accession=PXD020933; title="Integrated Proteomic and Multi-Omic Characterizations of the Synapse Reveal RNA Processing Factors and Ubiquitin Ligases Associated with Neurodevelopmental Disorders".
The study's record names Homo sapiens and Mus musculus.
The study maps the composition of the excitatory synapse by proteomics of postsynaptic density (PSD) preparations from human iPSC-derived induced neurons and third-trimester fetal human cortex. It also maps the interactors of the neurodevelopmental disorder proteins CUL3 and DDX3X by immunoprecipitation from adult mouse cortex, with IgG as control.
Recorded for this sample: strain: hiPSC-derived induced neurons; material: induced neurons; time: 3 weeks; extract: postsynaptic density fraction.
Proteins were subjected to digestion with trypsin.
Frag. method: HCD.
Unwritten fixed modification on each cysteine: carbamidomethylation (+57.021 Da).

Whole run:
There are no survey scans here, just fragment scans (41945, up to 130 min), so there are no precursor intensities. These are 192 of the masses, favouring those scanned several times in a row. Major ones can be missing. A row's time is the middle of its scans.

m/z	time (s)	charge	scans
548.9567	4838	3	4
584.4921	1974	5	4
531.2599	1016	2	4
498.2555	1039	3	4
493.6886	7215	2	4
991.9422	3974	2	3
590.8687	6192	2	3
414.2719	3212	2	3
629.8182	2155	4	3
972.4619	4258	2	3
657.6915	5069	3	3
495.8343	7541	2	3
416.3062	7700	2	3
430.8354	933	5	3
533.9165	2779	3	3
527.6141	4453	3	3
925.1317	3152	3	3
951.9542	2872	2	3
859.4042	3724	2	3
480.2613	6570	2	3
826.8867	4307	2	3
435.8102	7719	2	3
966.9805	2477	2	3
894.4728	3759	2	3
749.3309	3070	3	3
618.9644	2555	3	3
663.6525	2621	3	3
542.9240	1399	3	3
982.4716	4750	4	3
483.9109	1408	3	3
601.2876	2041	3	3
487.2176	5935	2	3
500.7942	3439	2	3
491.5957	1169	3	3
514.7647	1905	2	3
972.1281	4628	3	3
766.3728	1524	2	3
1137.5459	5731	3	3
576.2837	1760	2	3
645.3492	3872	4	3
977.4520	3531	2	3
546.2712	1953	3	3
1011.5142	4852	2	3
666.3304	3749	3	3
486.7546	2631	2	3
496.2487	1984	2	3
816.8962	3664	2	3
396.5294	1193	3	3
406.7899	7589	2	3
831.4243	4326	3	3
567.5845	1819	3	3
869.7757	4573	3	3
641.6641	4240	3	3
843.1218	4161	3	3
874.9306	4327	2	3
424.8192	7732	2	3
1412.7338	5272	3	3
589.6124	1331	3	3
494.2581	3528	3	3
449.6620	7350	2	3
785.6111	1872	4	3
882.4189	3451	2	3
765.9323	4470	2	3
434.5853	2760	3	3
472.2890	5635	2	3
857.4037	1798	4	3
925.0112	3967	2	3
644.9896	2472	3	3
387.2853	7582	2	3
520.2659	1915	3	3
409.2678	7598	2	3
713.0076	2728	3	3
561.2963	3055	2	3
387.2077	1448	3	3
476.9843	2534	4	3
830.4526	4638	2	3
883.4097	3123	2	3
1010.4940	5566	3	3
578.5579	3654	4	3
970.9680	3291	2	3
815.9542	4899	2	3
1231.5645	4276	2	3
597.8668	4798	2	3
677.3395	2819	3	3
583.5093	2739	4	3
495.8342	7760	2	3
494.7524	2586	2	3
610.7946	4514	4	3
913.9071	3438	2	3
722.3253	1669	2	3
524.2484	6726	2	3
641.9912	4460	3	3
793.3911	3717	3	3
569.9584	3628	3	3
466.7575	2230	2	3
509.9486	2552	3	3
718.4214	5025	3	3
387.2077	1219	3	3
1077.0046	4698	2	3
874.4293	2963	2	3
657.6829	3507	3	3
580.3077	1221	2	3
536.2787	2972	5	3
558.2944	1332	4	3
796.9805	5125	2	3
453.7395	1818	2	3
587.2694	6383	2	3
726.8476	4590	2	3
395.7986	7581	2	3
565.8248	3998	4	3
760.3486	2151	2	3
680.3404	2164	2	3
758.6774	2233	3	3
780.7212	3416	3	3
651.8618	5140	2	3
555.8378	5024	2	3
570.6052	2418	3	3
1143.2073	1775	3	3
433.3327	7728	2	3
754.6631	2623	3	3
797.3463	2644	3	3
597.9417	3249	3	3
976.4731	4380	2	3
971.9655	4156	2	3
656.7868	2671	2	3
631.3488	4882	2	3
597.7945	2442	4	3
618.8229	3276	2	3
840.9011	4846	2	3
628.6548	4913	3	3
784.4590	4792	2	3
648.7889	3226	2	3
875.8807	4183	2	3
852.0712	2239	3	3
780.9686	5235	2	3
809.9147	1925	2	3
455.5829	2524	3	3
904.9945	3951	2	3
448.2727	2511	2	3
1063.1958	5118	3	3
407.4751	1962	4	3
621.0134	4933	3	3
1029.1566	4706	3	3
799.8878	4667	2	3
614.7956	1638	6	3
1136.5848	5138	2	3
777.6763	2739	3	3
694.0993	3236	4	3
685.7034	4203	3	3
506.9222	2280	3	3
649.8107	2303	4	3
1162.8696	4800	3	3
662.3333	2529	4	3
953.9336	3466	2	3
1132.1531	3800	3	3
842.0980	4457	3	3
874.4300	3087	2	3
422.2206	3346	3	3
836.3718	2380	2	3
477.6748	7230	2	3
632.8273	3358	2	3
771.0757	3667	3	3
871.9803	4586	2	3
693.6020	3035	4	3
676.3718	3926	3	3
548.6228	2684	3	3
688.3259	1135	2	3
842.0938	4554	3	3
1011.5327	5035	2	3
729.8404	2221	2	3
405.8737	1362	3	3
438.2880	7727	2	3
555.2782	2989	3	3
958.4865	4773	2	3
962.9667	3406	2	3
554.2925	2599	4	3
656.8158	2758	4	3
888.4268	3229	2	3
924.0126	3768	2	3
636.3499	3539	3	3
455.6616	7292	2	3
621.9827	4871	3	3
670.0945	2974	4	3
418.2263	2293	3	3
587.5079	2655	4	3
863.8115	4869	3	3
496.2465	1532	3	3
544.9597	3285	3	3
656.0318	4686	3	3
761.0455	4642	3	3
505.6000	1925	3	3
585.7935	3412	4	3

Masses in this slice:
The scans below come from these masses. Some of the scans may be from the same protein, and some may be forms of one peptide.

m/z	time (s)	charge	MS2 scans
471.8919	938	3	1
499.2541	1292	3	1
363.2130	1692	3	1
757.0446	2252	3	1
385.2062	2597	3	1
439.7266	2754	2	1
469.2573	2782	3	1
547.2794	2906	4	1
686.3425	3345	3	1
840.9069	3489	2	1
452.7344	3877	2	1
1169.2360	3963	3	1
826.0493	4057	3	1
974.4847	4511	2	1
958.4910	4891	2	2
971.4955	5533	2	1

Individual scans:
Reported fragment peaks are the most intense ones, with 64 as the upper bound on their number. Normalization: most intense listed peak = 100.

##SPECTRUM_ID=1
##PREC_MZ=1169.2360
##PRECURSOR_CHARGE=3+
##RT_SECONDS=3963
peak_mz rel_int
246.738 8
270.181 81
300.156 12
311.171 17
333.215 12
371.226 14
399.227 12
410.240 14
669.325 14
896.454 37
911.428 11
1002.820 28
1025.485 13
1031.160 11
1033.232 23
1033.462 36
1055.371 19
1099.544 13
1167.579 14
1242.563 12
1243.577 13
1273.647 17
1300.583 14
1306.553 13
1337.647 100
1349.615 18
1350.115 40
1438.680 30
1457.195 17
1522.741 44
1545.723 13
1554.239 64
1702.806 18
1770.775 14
Ions assigned:
- y3 +SVK, 333.22
- y8, 896.45
- y9 +E, 1025.49
- y12 +PSQ, 1337.65
- y12^2, 669.33
- y13 +T, 1438.68
- y15 +TY, 1702.81
- y20^2, 1099.54
- y23^2 +NGD, 1242.56
- y25^2 +VD, 1349.62
- y29^2, 1554.24
- b3 +GLV, 270.18
- b4 +E, 399.23
- y12-64, 1273.65
- y29-17^2, 1545.72
- a4, 371.23
- PVN internal, 311.17
- PVNV internal, 410.24
- y25^2 13C, 1350.12
Ranked matches:
1) GLVEPVNVVDNGDGTHTVTYTPSQEGPYM[+15.9949]VSVK 90%
Protein: Filamin-B (FLNB, O75369)

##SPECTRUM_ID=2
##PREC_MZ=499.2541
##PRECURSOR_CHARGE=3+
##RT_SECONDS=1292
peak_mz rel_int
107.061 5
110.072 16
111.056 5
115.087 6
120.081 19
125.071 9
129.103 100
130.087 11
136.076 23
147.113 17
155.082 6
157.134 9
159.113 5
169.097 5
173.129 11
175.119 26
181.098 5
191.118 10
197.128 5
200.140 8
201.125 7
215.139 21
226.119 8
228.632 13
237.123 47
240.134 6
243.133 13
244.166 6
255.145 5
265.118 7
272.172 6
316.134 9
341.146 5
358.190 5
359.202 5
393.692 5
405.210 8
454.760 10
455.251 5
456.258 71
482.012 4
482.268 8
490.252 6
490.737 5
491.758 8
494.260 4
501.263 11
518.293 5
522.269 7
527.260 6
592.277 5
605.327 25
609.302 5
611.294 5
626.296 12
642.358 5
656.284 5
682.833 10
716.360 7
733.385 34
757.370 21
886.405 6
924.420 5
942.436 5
Ions assigned:
- y1 +R, 175.12
- y2 +P, 272.17
- y10^2, 491.76
- y2-17, 255.15
Ranked matches:
1) QQSLGGSESPGPVPR 60%
Protein: FHF complex subunit HOOK-interacting protein 1B (Fhip1b, Q3U2I3, Mus musculus), if the peptide is right

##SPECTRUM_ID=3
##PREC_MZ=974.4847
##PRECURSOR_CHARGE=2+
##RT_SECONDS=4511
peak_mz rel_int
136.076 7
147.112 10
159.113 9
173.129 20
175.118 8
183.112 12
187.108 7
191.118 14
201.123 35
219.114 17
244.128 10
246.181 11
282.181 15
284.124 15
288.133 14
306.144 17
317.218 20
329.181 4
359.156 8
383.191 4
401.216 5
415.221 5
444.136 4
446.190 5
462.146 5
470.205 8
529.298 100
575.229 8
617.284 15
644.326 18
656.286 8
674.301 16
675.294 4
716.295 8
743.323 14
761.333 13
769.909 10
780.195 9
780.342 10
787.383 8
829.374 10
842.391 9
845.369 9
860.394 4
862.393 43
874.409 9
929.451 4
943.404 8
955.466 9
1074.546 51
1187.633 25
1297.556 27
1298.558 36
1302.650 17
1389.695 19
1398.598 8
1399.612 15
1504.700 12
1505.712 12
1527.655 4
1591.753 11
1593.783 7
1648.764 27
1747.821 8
Ions assigned:
- y1 +K, 147.11
- y2 +V, 246.18
- y3 +A, 317.22
- y5 +PD, 529.30
- y6 +D, 644.33
- y7 +W[+31.9898], 862.39
- y9 +VI, 1074.55
- y10 +L, 1187.63
- y11 +D, 1302.65
- y12 +S, 1389.70
- y13 +D, 1504.70
- y14 +S, 1591.75
- y15 +G, 1648.76
- y16 +V, 1747.82
- b2 +IS, 201.12
- b8, 761.33
- b9 +L, 874.41
- y4-17, 415.22
- y7-17, 845.37
- y14-18^2, 787.38
- b2-18, 183.11
- b3-18, 282.18
- b8-18, 743.32
- b10-18, 955.47
- a2, 173.13
- SV-28 internal, 159.11
- SV internal, 187.11
- SVG internal, 244.13
- PDA internal, 284.12
- VGSD internal, 359.16
- PDAV internal, 383.19
- y13 13C, 1505.71
Ranked matches:
1) ISVGSDSDLVIW[+31.9898]DPDAVK 90%
Protein: Dihydropyrimidinase-related protein 3 (DPYSL3, Q14195)

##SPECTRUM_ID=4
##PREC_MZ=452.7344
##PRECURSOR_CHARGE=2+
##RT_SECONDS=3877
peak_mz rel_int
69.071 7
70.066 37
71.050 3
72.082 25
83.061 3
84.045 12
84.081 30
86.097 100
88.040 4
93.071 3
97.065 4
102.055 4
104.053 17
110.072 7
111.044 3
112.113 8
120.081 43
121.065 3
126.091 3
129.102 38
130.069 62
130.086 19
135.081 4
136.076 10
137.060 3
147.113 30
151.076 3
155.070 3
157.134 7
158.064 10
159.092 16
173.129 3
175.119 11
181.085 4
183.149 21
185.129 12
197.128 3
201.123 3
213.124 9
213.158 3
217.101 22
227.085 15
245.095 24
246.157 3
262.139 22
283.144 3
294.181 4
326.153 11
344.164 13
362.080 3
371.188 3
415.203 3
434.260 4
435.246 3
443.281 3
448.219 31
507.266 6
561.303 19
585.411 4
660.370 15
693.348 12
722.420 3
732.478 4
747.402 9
Ions assigned:
- y1 +K, 147.11
- y2 +D, 262.14
- y3 +W, 448.22
- y4 +I, 561.30
- y5 +V, 660.37
- y6 +S, 747.40
- b1 +[+26.0157]-M, 158.06
- b2 +S, 245.10
- b3 +V, 344.16
- y1-18, 129.10
- y1-17, 130.09
- b2-18, 227.09
- b3-18, 326.15
- a1, 130.07
- a2, 217.10
- VI internal, 213.16
- immonium V, 72.08
- immonium K-17, 84.08
- immonium L/I, 86.10
- immonium D, 88.04
- immonium M, 104.05
- immonium W, 159.09
Ranked matches:
1) [+26.0157]-MSVIWDK 85%
Protein: Dihydropyrimidinase-related protein 3 (DPYSL3, Q14195) (or a close relative)

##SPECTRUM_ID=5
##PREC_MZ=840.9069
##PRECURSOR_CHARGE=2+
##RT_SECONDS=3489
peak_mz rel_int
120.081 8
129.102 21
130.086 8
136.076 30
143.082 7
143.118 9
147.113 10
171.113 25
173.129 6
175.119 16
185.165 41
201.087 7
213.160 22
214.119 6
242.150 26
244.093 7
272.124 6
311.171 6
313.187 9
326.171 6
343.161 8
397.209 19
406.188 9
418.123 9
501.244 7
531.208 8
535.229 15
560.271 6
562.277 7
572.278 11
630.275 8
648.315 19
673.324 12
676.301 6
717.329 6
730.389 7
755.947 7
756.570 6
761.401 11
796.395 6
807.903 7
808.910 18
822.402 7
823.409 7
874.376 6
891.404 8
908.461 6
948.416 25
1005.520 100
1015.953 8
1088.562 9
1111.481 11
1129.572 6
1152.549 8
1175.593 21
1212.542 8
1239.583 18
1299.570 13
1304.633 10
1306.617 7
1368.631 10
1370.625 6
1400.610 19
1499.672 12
Ions assigned:
- y1 +R, 175.12
- y3 +CA, 406.19
- y4 +E, 535.23
- y5 +L, 648.32
- y6 +L, 761.40
- y7 +F, 908.46
- y8 +P, 1005.52
- y9 +M[+15.9949], 1152.55
- y10 +S, 1239.58
- y11 +E, 1368.63
- b2 +VA, 171.11
- b3 +A, 242.15
- b4 +A, 313.19
- b7 +ESM[+15.9949], 676.30
- y9-64, 1088.56
- y10-64, 1175.59
- y11-64, 1304.63
- a2, 143.12
- p-64^2, 808.91
- AAA internal, 214.12
- AAE internal, 272.12
- AAAE internal, 343.16
- immonium F, 120.08
Ranked matches:
1) VAAAESM[+15.9949]PFLLECAR 99%
Protein: Ran-binding protein 6 (RANBP6, O60518)

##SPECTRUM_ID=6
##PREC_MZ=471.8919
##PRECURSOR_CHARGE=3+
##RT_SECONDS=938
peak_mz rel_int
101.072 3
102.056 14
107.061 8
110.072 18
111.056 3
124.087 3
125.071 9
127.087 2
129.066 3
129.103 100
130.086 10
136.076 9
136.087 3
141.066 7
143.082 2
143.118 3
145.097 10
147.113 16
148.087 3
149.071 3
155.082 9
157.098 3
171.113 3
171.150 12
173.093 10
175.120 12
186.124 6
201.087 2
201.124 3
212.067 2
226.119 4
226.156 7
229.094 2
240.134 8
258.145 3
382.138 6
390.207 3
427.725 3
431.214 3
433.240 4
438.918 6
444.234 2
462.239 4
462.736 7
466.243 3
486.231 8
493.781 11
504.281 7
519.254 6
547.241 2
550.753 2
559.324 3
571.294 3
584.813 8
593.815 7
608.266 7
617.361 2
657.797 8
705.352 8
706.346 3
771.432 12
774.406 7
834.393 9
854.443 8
Ions assigned:
- y1 +R, 175.12
- y3 +QS, 390.21
- y4 +E, 519.25
- y6 +SV, 705.35
- y7 +E, 834.39
- y8^2 +H, 486.23
- y9^2 +E, 550.75
- y10^2 +D, 608.27
- y11^2 +V, 657.80
- a2, 171.15
- immonium Q, 101.07
- immonium E, 102.06
- immonium H, 110.07
Ranked matches:
1) VVDEHESVEQSR 99%
Protein: Ubiquitin carboxyl-terminal hydrolase 32 (USP32, Q8NFA0)

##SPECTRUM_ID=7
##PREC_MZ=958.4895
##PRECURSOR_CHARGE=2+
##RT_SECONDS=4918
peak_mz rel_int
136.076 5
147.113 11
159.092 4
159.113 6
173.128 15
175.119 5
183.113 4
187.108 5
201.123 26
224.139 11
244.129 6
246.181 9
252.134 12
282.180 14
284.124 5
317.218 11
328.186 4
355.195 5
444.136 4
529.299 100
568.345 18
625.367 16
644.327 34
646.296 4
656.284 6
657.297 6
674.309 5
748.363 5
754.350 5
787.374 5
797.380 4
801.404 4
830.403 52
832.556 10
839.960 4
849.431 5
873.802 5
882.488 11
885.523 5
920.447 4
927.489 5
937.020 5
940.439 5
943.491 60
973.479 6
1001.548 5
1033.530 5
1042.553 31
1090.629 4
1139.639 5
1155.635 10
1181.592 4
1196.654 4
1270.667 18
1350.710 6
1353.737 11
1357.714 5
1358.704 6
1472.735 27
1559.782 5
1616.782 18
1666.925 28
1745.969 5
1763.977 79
Relative to scan 3, the neutral mass is about 31.99 Da lighter. The peaks in common include that scan's b2, y1, y2, y3, y5 and y6. Moved by the same mass: that scan's y7 to 830.40, y9 to 1042.55, y10 to 1155.64, y11 to 1270.67, y12 to 1357.71.
Ions assigned:
- y1 +K, 147.11
- y2 +V, 246.18
- y3 +A, 317.22
- y5 +PD, 529.30
- y6 +D, 644.33
- y7 +W, 830.40
- y8 +I, 943.49
- y9 +V, 1042.55
- y10 +L, 1155.64
- y11 +D, 1270.67
- y12 +S, 1357.71
- y13 +D, 1472.74
- y14 +S, 1559.78
- y15 +G, 1616.78
- b2 +IS, 201.12
- b7, 646.30
- b10 +DLV, 973.48
- y16-18^2, 849.43
- b2-18, 183.11
- b3-18, 282.18
- a2, 173.13
- SV-28 internal, 159.11
- SV internal, 187.11
- SVG internal, 244.13
- PDA internal, 284.12
- DLV internal, 328.19
- immonium W, 159.09
Ranked matches:
1) ISVGSDSDLVIWDPDAVK 99%
Protein: Dihydropyrimidinase-related protein 3 (DPYSL3, Q14195)

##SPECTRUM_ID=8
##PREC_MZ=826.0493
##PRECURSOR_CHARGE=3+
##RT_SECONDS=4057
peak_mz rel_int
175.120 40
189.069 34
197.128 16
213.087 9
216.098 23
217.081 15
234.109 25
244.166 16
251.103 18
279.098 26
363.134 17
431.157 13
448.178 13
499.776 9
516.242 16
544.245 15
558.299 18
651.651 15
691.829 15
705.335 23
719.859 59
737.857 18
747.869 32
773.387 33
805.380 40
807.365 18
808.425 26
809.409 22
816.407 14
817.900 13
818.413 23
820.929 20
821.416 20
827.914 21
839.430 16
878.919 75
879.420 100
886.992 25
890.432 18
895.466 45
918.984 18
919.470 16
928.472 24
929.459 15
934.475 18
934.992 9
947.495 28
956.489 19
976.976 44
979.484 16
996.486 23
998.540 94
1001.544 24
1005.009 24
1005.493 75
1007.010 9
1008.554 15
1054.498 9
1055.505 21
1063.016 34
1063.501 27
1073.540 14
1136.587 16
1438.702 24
Ions assigned:
- y1 +R, 175.12
- y6, 558.30
- y9 +GGT, 773.39
- y11 +PK, 998.54
- y11^2, 499.78
- y15^2, 747.87
- y16^2 +D, 805.38
- y17^2 +F, 878.92
- y19^2 +PV, 976.98
- y20^2 +G, 1005.49
- y21^2 +D, 1063.02
- b2 +GM, 189.07
- y20-98^2, 956.49
- y20-18^2, 996.49
- y21-17^2, 1054.50
- GGT internal, 216.10
- y17^2 13C, 879.42
Ranked matches:
1) GMYDGPVFDLTTT[+79.9663]PKGGTPAGSAR 50%
2) GMYDGPVFDLT[+79.9663]TTPKGGTPAGSAR 20%
3) GMYDGPVFDLTT[+79.9663]TPKGGTPAGSAR 15%
Protein: Dihydropyrimidinase-related protein 3 (DPYSL3, Q14195)

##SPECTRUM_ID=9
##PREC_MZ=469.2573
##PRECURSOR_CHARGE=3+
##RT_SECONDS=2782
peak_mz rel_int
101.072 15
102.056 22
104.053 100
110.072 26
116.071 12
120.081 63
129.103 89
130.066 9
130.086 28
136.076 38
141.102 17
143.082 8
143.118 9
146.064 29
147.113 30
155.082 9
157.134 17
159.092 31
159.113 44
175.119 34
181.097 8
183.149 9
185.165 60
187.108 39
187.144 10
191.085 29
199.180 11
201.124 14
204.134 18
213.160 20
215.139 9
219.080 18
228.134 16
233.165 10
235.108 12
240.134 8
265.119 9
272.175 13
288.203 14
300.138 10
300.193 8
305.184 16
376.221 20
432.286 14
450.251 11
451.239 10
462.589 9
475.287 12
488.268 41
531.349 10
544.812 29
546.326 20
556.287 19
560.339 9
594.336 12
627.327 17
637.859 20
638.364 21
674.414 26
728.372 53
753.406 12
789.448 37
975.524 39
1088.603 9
Ions assigned:
- y1 +K, 147.11
- y2 +G, 204.13
- y3 +T, 305.18
- y4 +A, 376.22
- y5 +V, 475.29
- y6 +A, 546.33
- y7 +K, 674.41
- y8 +D, 789.45
- y9 +W, 975.52
- y9^2, 488.27
- y10 +I, 1088.60
- y10^2, 544.81
- y11^2 +V, 594.34
- y12^2 +S, 637.86
- b2 +MS, 219.08
- y1-18, 129.10
- y1-17, 130.09
- y2-17, 187.11
- b3-18, 300.14
- a2, 191.09
- VI-28 internal, 185.17
- VI internal, 213.16
- SVI internal, 300.19
- immonium M, 104.05
- immonium W, 159.09
- y12^2 13C, 638.36
Ranked matches:
1) MSVIWDKAVATGK 99%
Protein: Dihydropyrimidinase-related protein 3 (DPYSL3, Q14195)

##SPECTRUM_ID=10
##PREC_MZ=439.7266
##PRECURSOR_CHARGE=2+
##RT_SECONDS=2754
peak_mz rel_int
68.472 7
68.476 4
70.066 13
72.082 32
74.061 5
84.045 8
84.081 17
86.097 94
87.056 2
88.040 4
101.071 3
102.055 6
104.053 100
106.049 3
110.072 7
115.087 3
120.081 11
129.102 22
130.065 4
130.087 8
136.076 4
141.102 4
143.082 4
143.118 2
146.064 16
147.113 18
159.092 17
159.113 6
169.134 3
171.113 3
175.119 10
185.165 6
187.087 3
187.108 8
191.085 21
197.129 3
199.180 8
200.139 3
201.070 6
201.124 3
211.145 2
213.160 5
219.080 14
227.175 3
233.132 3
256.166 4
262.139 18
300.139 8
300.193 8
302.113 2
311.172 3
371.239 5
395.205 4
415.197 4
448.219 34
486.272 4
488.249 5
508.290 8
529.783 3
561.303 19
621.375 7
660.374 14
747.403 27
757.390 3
Against scan 4, the neutral mass is about 26.02 Da lighter. Recurring here: scan 4's y1, y2, y3, y4, y5 and y6. Shifted by that mass: scan 4's b2 to 219.08.
Ions assigned:
- y1 +K, 147.11
- y2 +D, 262.14
- y3 +W, 448.22
- y4 +I, 561.30
- y5 +V, 660.37
- y6 +S, 747.40
- b2 +MS, 219.08
- y1-18, 129.10
- y1-17, 130.09
- b2-18, 201.07
- b3-18, 300.14
- a2, 191.09
- SV-28 internal, 159.11
- VI-28 internal, 185.17
- SV internal, 187.11
- VI internal, 213.16
- SVI internal, 300.19
- WD internal, 302.11
- IWD internal, 415.20
- SVIW internal, 486.27
- immonium V, 72.08
- immonium K-17, 84.08
- immonium L/I, 86.10
- immonium D, 88.04
- immonium M, 104.05
- immonium W, 159.09
Ranked matches:
1) MSVIWDK 99%
Protein: Dihydropyrimidinase-related protein 3 (DPYSL3, Q14195) (or a close relative)

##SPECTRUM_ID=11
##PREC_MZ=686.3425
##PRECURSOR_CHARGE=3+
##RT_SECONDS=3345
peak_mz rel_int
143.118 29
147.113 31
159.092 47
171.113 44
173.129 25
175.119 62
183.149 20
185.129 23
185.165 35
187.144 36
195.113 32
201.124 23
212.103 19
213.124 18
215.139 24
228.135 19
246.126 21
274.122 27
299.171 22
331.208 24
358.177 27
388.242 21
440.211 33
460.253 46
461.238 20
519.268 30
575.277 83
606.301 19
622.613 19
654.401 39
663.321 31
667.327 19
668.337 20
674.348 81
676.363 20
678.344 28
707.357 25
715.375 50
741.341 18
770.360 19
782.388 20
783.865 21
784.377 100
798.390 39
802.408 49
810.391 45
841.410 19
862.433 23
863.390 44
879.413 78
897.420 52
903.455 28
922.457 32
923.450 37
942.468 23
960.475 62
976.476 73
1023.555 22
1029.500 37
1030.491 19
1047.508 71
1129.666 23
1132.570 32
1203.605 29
Ions assigned:
- y1 +R, 175.12
- y3 +GV, 331.21
- y4 +E, 460.25
- y5 +D, 575.28
- y6 +V, 674.35
- y7 +Q, 802.41
- y8 +T, 903.46
- y9 +G, 960.48
- y10 +S, 1047.51
- b4, 519.27
- b5 +S, 606.30
- b6 +G, 663.32
- b7 +F, 810.39
- b8 +S, 897.42
- y9-18, 942.47
- y10-18, 1029.50
- y10-17, 1030.49
- b8-18, 879.41
- b8-18^2, 440.21
Ranked matches:
1) [+26.0157]-NLHQSGFSLSGTQVDEGVR 60%
Protein: Dihydropyrimidinase-related protein 3 (DPYSL3, Q14195), if the peptide is right

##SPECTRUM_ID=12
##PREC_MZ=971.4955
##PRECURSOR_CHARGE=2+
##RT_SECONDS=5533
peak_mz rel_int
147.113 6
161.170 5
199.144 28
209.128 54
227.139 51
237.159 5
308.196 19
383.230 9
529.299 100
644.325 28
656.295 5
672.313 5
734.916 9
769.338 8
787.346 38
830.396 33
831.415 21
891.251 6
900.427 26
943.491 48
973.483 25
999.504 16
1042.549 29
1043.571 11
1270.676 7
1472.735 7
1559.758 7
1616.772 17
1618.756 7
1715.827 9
Compared with scan 7, the neutral mass is about 26.01 Da heavier. Shared peaks include scan 7's y6, y7, y8, y9, y11, y13, y14 and y15. Moved by the same mass: scan 7's b2 to 227.14, b7 to 672.31, b10 to 999.50.
Ions assigned:
- y1 +K, 147.11
- y5, 529.30
- y6 +D, 644.33
- y7 +W, 830.40
- y8 +I, 943.49
- y9 +V, 1042.55
- y11 +DL, 1270.68
- y13 +DS, 1472.74
- y14 +S, 1559.76
- y15 +G, 1616.77
- y16 +V, 1715.83
- b2 +[+26.0157]-IS, 227.14
- b4 +VG, 383.23
- b7 +SDS, 672.31
- b8 +D, 787.35
- b9 +L, 900.43
- b10 +V, 999.50
- b2-18, 209.13
- b3-18, 308.20
- b8-18, 769.34
- a2, 199.14
Ranked matches:
1) [+26.0157]-ISVGSDSDLVIWDPDAVK 90%
Protein: Dihydropyrimidinase-related protein 3 (DPYSL3, Q14195)

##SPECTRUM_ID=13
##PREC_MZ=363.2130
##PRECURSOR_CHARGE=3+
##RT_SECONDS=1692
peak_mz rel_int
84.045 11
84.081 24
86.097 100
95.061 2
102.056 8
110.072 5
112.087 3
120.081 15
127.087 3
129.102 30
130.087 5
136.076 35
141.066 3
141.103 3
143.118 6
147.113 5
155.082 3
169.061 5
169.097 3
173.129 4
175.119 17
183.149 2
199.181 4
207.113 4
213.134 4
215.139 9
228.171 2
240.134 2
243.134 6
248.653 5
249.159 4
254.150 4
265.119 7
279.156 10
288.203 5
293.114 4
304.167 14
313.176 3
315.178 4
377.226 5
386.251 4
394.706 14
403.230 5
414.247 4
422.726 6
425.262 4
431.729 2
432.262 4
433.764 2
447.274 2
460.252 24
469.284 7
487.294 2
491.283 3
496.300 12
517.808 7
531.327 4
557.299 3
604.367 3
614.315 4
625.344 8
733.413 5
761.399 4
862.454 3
Ions assigned:
- y1 +R, 175.12
- y2 +E, 304.17
- y3 +V, 403.23
- y4 +G, 460.25
- y5 +P, 557.30
- y5^2, 279.16
- y6 +G, 614.32
- y7 +F, 761.40
- b2 +VK, 228.17
- b5 +VFG, 531.33
- immonium E-18, 84.05
- immonium K-17, 84.08
- immonium E, 102.06
- immonium R-17, 112.09
- immonium F, 120.08
Ranked matches:
1) VKVFGPGVER 99%
Protein: Filamin-B (FLNB, O75369)

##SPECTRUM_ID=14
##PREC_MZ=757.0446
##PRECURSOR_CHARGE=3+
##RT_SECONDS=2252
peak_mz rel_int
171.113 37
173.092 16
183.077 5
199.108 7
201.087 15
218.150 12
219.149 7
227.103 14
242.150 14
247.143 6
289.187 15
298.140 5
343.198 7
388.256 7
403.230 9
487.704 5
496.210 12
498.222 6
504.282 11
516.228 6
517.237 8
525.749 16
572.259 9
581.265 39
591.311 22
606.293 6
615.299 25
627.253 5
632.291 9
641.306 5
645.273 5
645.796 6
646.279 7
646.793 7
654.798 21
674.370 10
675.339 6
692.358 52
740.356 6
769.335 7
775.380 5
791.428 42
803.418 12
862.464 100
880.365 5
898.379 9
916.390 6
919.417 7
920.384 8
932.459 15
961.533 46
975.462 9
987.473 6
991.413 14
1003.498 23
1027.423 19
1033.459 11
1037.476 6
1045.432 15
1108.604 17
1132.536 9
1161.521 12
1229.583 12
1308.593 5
Ions assigned:
- y2 +AK, 218.15
- y3 +A, 289.19
- y4 +N, 403.23
- y5 +T, 504.28
- y6 +S, 591.31
- y7 +T, 692.36
- y8 +V, 791.43
- y9 +A, 862.46
- y10 +V, 961.53
- y11 +F, 1108.60
- b2 +AV, 171.11
- b3 +A, 242.15
- b4 +T, 343.20
- b9, 919.42
- b10 +N, 1033.46
- b10^2, 517.24
- b11 +Q, 1161.52
- b11^2, 581.27
- b12 +F, 1308.59
- b12^2, 654.80
- b11-18^2, 572.26
- b12-18^2, 645.80
- b12-17^2, 646.28
- AT internal, 173.09
- FV-28 internal, 219.15
- FV internal, 247.14
Ranked matches:
1) AVATGKM[+15.9949]DENQFVAVTSTNAAK 99%
Protein: Dihydropyrimidinase-related protein 3 (DPYSL3, Q14195) (or a close relative)

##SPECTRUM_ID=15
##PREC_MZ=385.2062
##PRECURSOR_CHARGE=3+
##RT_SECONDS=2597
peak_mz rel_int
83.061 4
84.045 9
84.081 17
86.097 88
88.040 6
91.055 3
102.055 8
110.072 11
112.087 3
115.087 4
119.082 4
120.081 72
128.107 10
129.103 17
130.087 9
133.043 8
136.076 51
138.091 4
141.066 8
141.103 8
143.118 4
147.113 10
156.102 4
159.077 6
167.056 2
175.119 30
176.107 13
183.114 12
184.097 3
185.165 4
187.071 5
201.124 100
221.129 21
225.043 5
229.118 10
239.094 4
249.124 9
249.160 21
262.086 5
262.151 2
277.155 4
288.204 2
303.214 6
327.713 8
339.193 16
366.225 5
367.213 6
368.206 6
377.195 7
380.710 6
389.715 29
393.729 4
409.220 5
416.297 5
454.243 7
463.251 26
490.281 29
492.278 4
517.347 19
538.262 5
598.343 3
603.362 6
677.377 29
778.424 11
Ions assigned:
- y1 +R, 175.12
- y2 +K, 303.21
- y3 +I, 416.30
- y4 +T, 517.35
- y5 +C, 677.38
- y5^2, 339.19
- y6 +T, 778.42
- y6^2, 389.72
- y7^2 +F, 463.25
- b2 +DL, 229.12
- y6-18^2, 380.71
- y7-18^2, 454.24
- a1, 88.04
- a2, 201.12
- FT-28 internal, 221.13
- FT internal, 249.12
- TC internal, 262.09
- immonium K-17, 84.08
- immonium L/I, 86.10
- immonium R-17, 112.09
- immonium F, 120.08
- immonium C(cam), 133.04
Ranked matches:
1) DLFTCTIKR 99%
Protein: Cullin-associated NEDD8-dissociated protein 1 (CAND1, Q86VP6)

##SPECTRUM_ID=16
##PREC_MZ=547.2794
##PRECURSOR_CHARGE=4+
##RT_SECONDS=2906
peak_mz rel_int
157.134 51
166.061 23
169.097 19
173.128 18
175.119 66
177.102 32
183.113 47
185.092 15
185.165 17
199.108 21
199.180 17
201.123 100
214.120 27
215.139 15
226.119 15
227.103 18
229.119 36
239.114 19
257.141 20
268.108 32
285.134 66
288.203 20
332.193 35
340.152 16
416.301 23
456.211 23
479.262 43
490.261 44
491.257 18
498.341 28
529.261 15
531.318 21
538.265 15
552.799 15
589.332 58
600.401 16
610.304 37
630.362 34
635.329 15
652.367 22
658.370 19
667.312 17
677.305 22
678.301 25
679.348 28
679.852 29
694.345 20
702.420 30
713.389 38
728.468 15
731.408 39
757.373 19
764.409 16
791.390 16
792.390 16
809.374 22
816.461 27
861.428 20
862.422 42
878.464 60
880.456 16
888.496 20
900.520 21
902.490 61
Ions assigned:
- y3 +IRK, 416.30
- y4 +D, 531.32
- y7 +DGL, 816.46
- b2 +EV, 229.12
- b3-18, 340.15
- b12-17^2, 677.31
- a2, 201.12
Ranked matches:
1) EVEMGPFKHTVDDGLDIRK 60%
Protein: Cullin-associated NEDD8-dissociated protein 1 (CAND1, Q86VP6), if the peptide is right

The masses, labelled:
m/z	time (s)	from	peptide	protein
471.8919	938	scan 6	VVDEHESVEQSR	USP32
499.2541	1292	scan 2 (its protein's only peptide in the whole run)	QQSLGGSESPGPVPR (uncertain)	Fhip1b, if the peptide is right (rests on one peptide)
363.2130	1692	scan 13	VKVFGPGVER	FLNB
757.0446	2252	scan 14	AVATGKM[+15.9949]DENQFVAVTSTNAAK	DPYSL3 (or a close relative)
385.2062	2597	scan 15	DLFTCTIKR	CAND1
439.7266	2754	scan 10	MSVIWDK	DPYSL3 (or a close relative)
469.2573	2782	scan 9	MSVIWDKAVATGK	DPYSL3
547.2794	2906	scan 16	EVEMGPFKHTVDDGLDIRK (uncertain)	CAND1, if the peptide is right
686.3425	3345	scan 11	[+26.0157]-NLHQSGFSLSGTQVDEGVR (uncertain)	DPYSL3, if the peptide is right
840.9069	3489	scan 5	VAAAESM[+15.9949]PFLLECAR	RANBP6
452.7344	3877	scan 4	[+26.0157]-MSVIWDK	DPYSL3 (or a close relative)
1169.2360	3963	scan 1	GLVEPVNVVDNGDGTHTVTYTPSQEGPYM[+15.9949]VSVK	FLNB
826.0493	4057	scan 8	GMYDGPVFDLTTT[+79.9663]PKGGTPAGSAR (site uncertain)	DPYSL3
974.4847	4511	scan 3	ISVGSDSDLVIW[+31.9898]DPDAVK	DPYSL3
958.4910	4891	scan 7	ISVGSDSDLVIWDPDAVK	DPYSL3
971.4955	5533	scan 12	[+26.0157]-ISVGSDSDLVIWDPDAVK	DPYSL3

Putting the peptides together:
- Scans 1 and 13: 2 peptides of Filamin-B (FLNB, O75369). These scans cover residues 745-754 and 1464-1496 of its 2602 residues.
- Scans 3, 4, 7, 8, 9, 10, 12 and 14: 5 peptides of Dihydropyrimidinase-related protein 3 (DPYSL3, Q14195). These scans cover residues 362-390, 401-418 and 497-520 of its 570 residues. 2 of the peptides could also come from a close relative. Scan 11 may belong here too.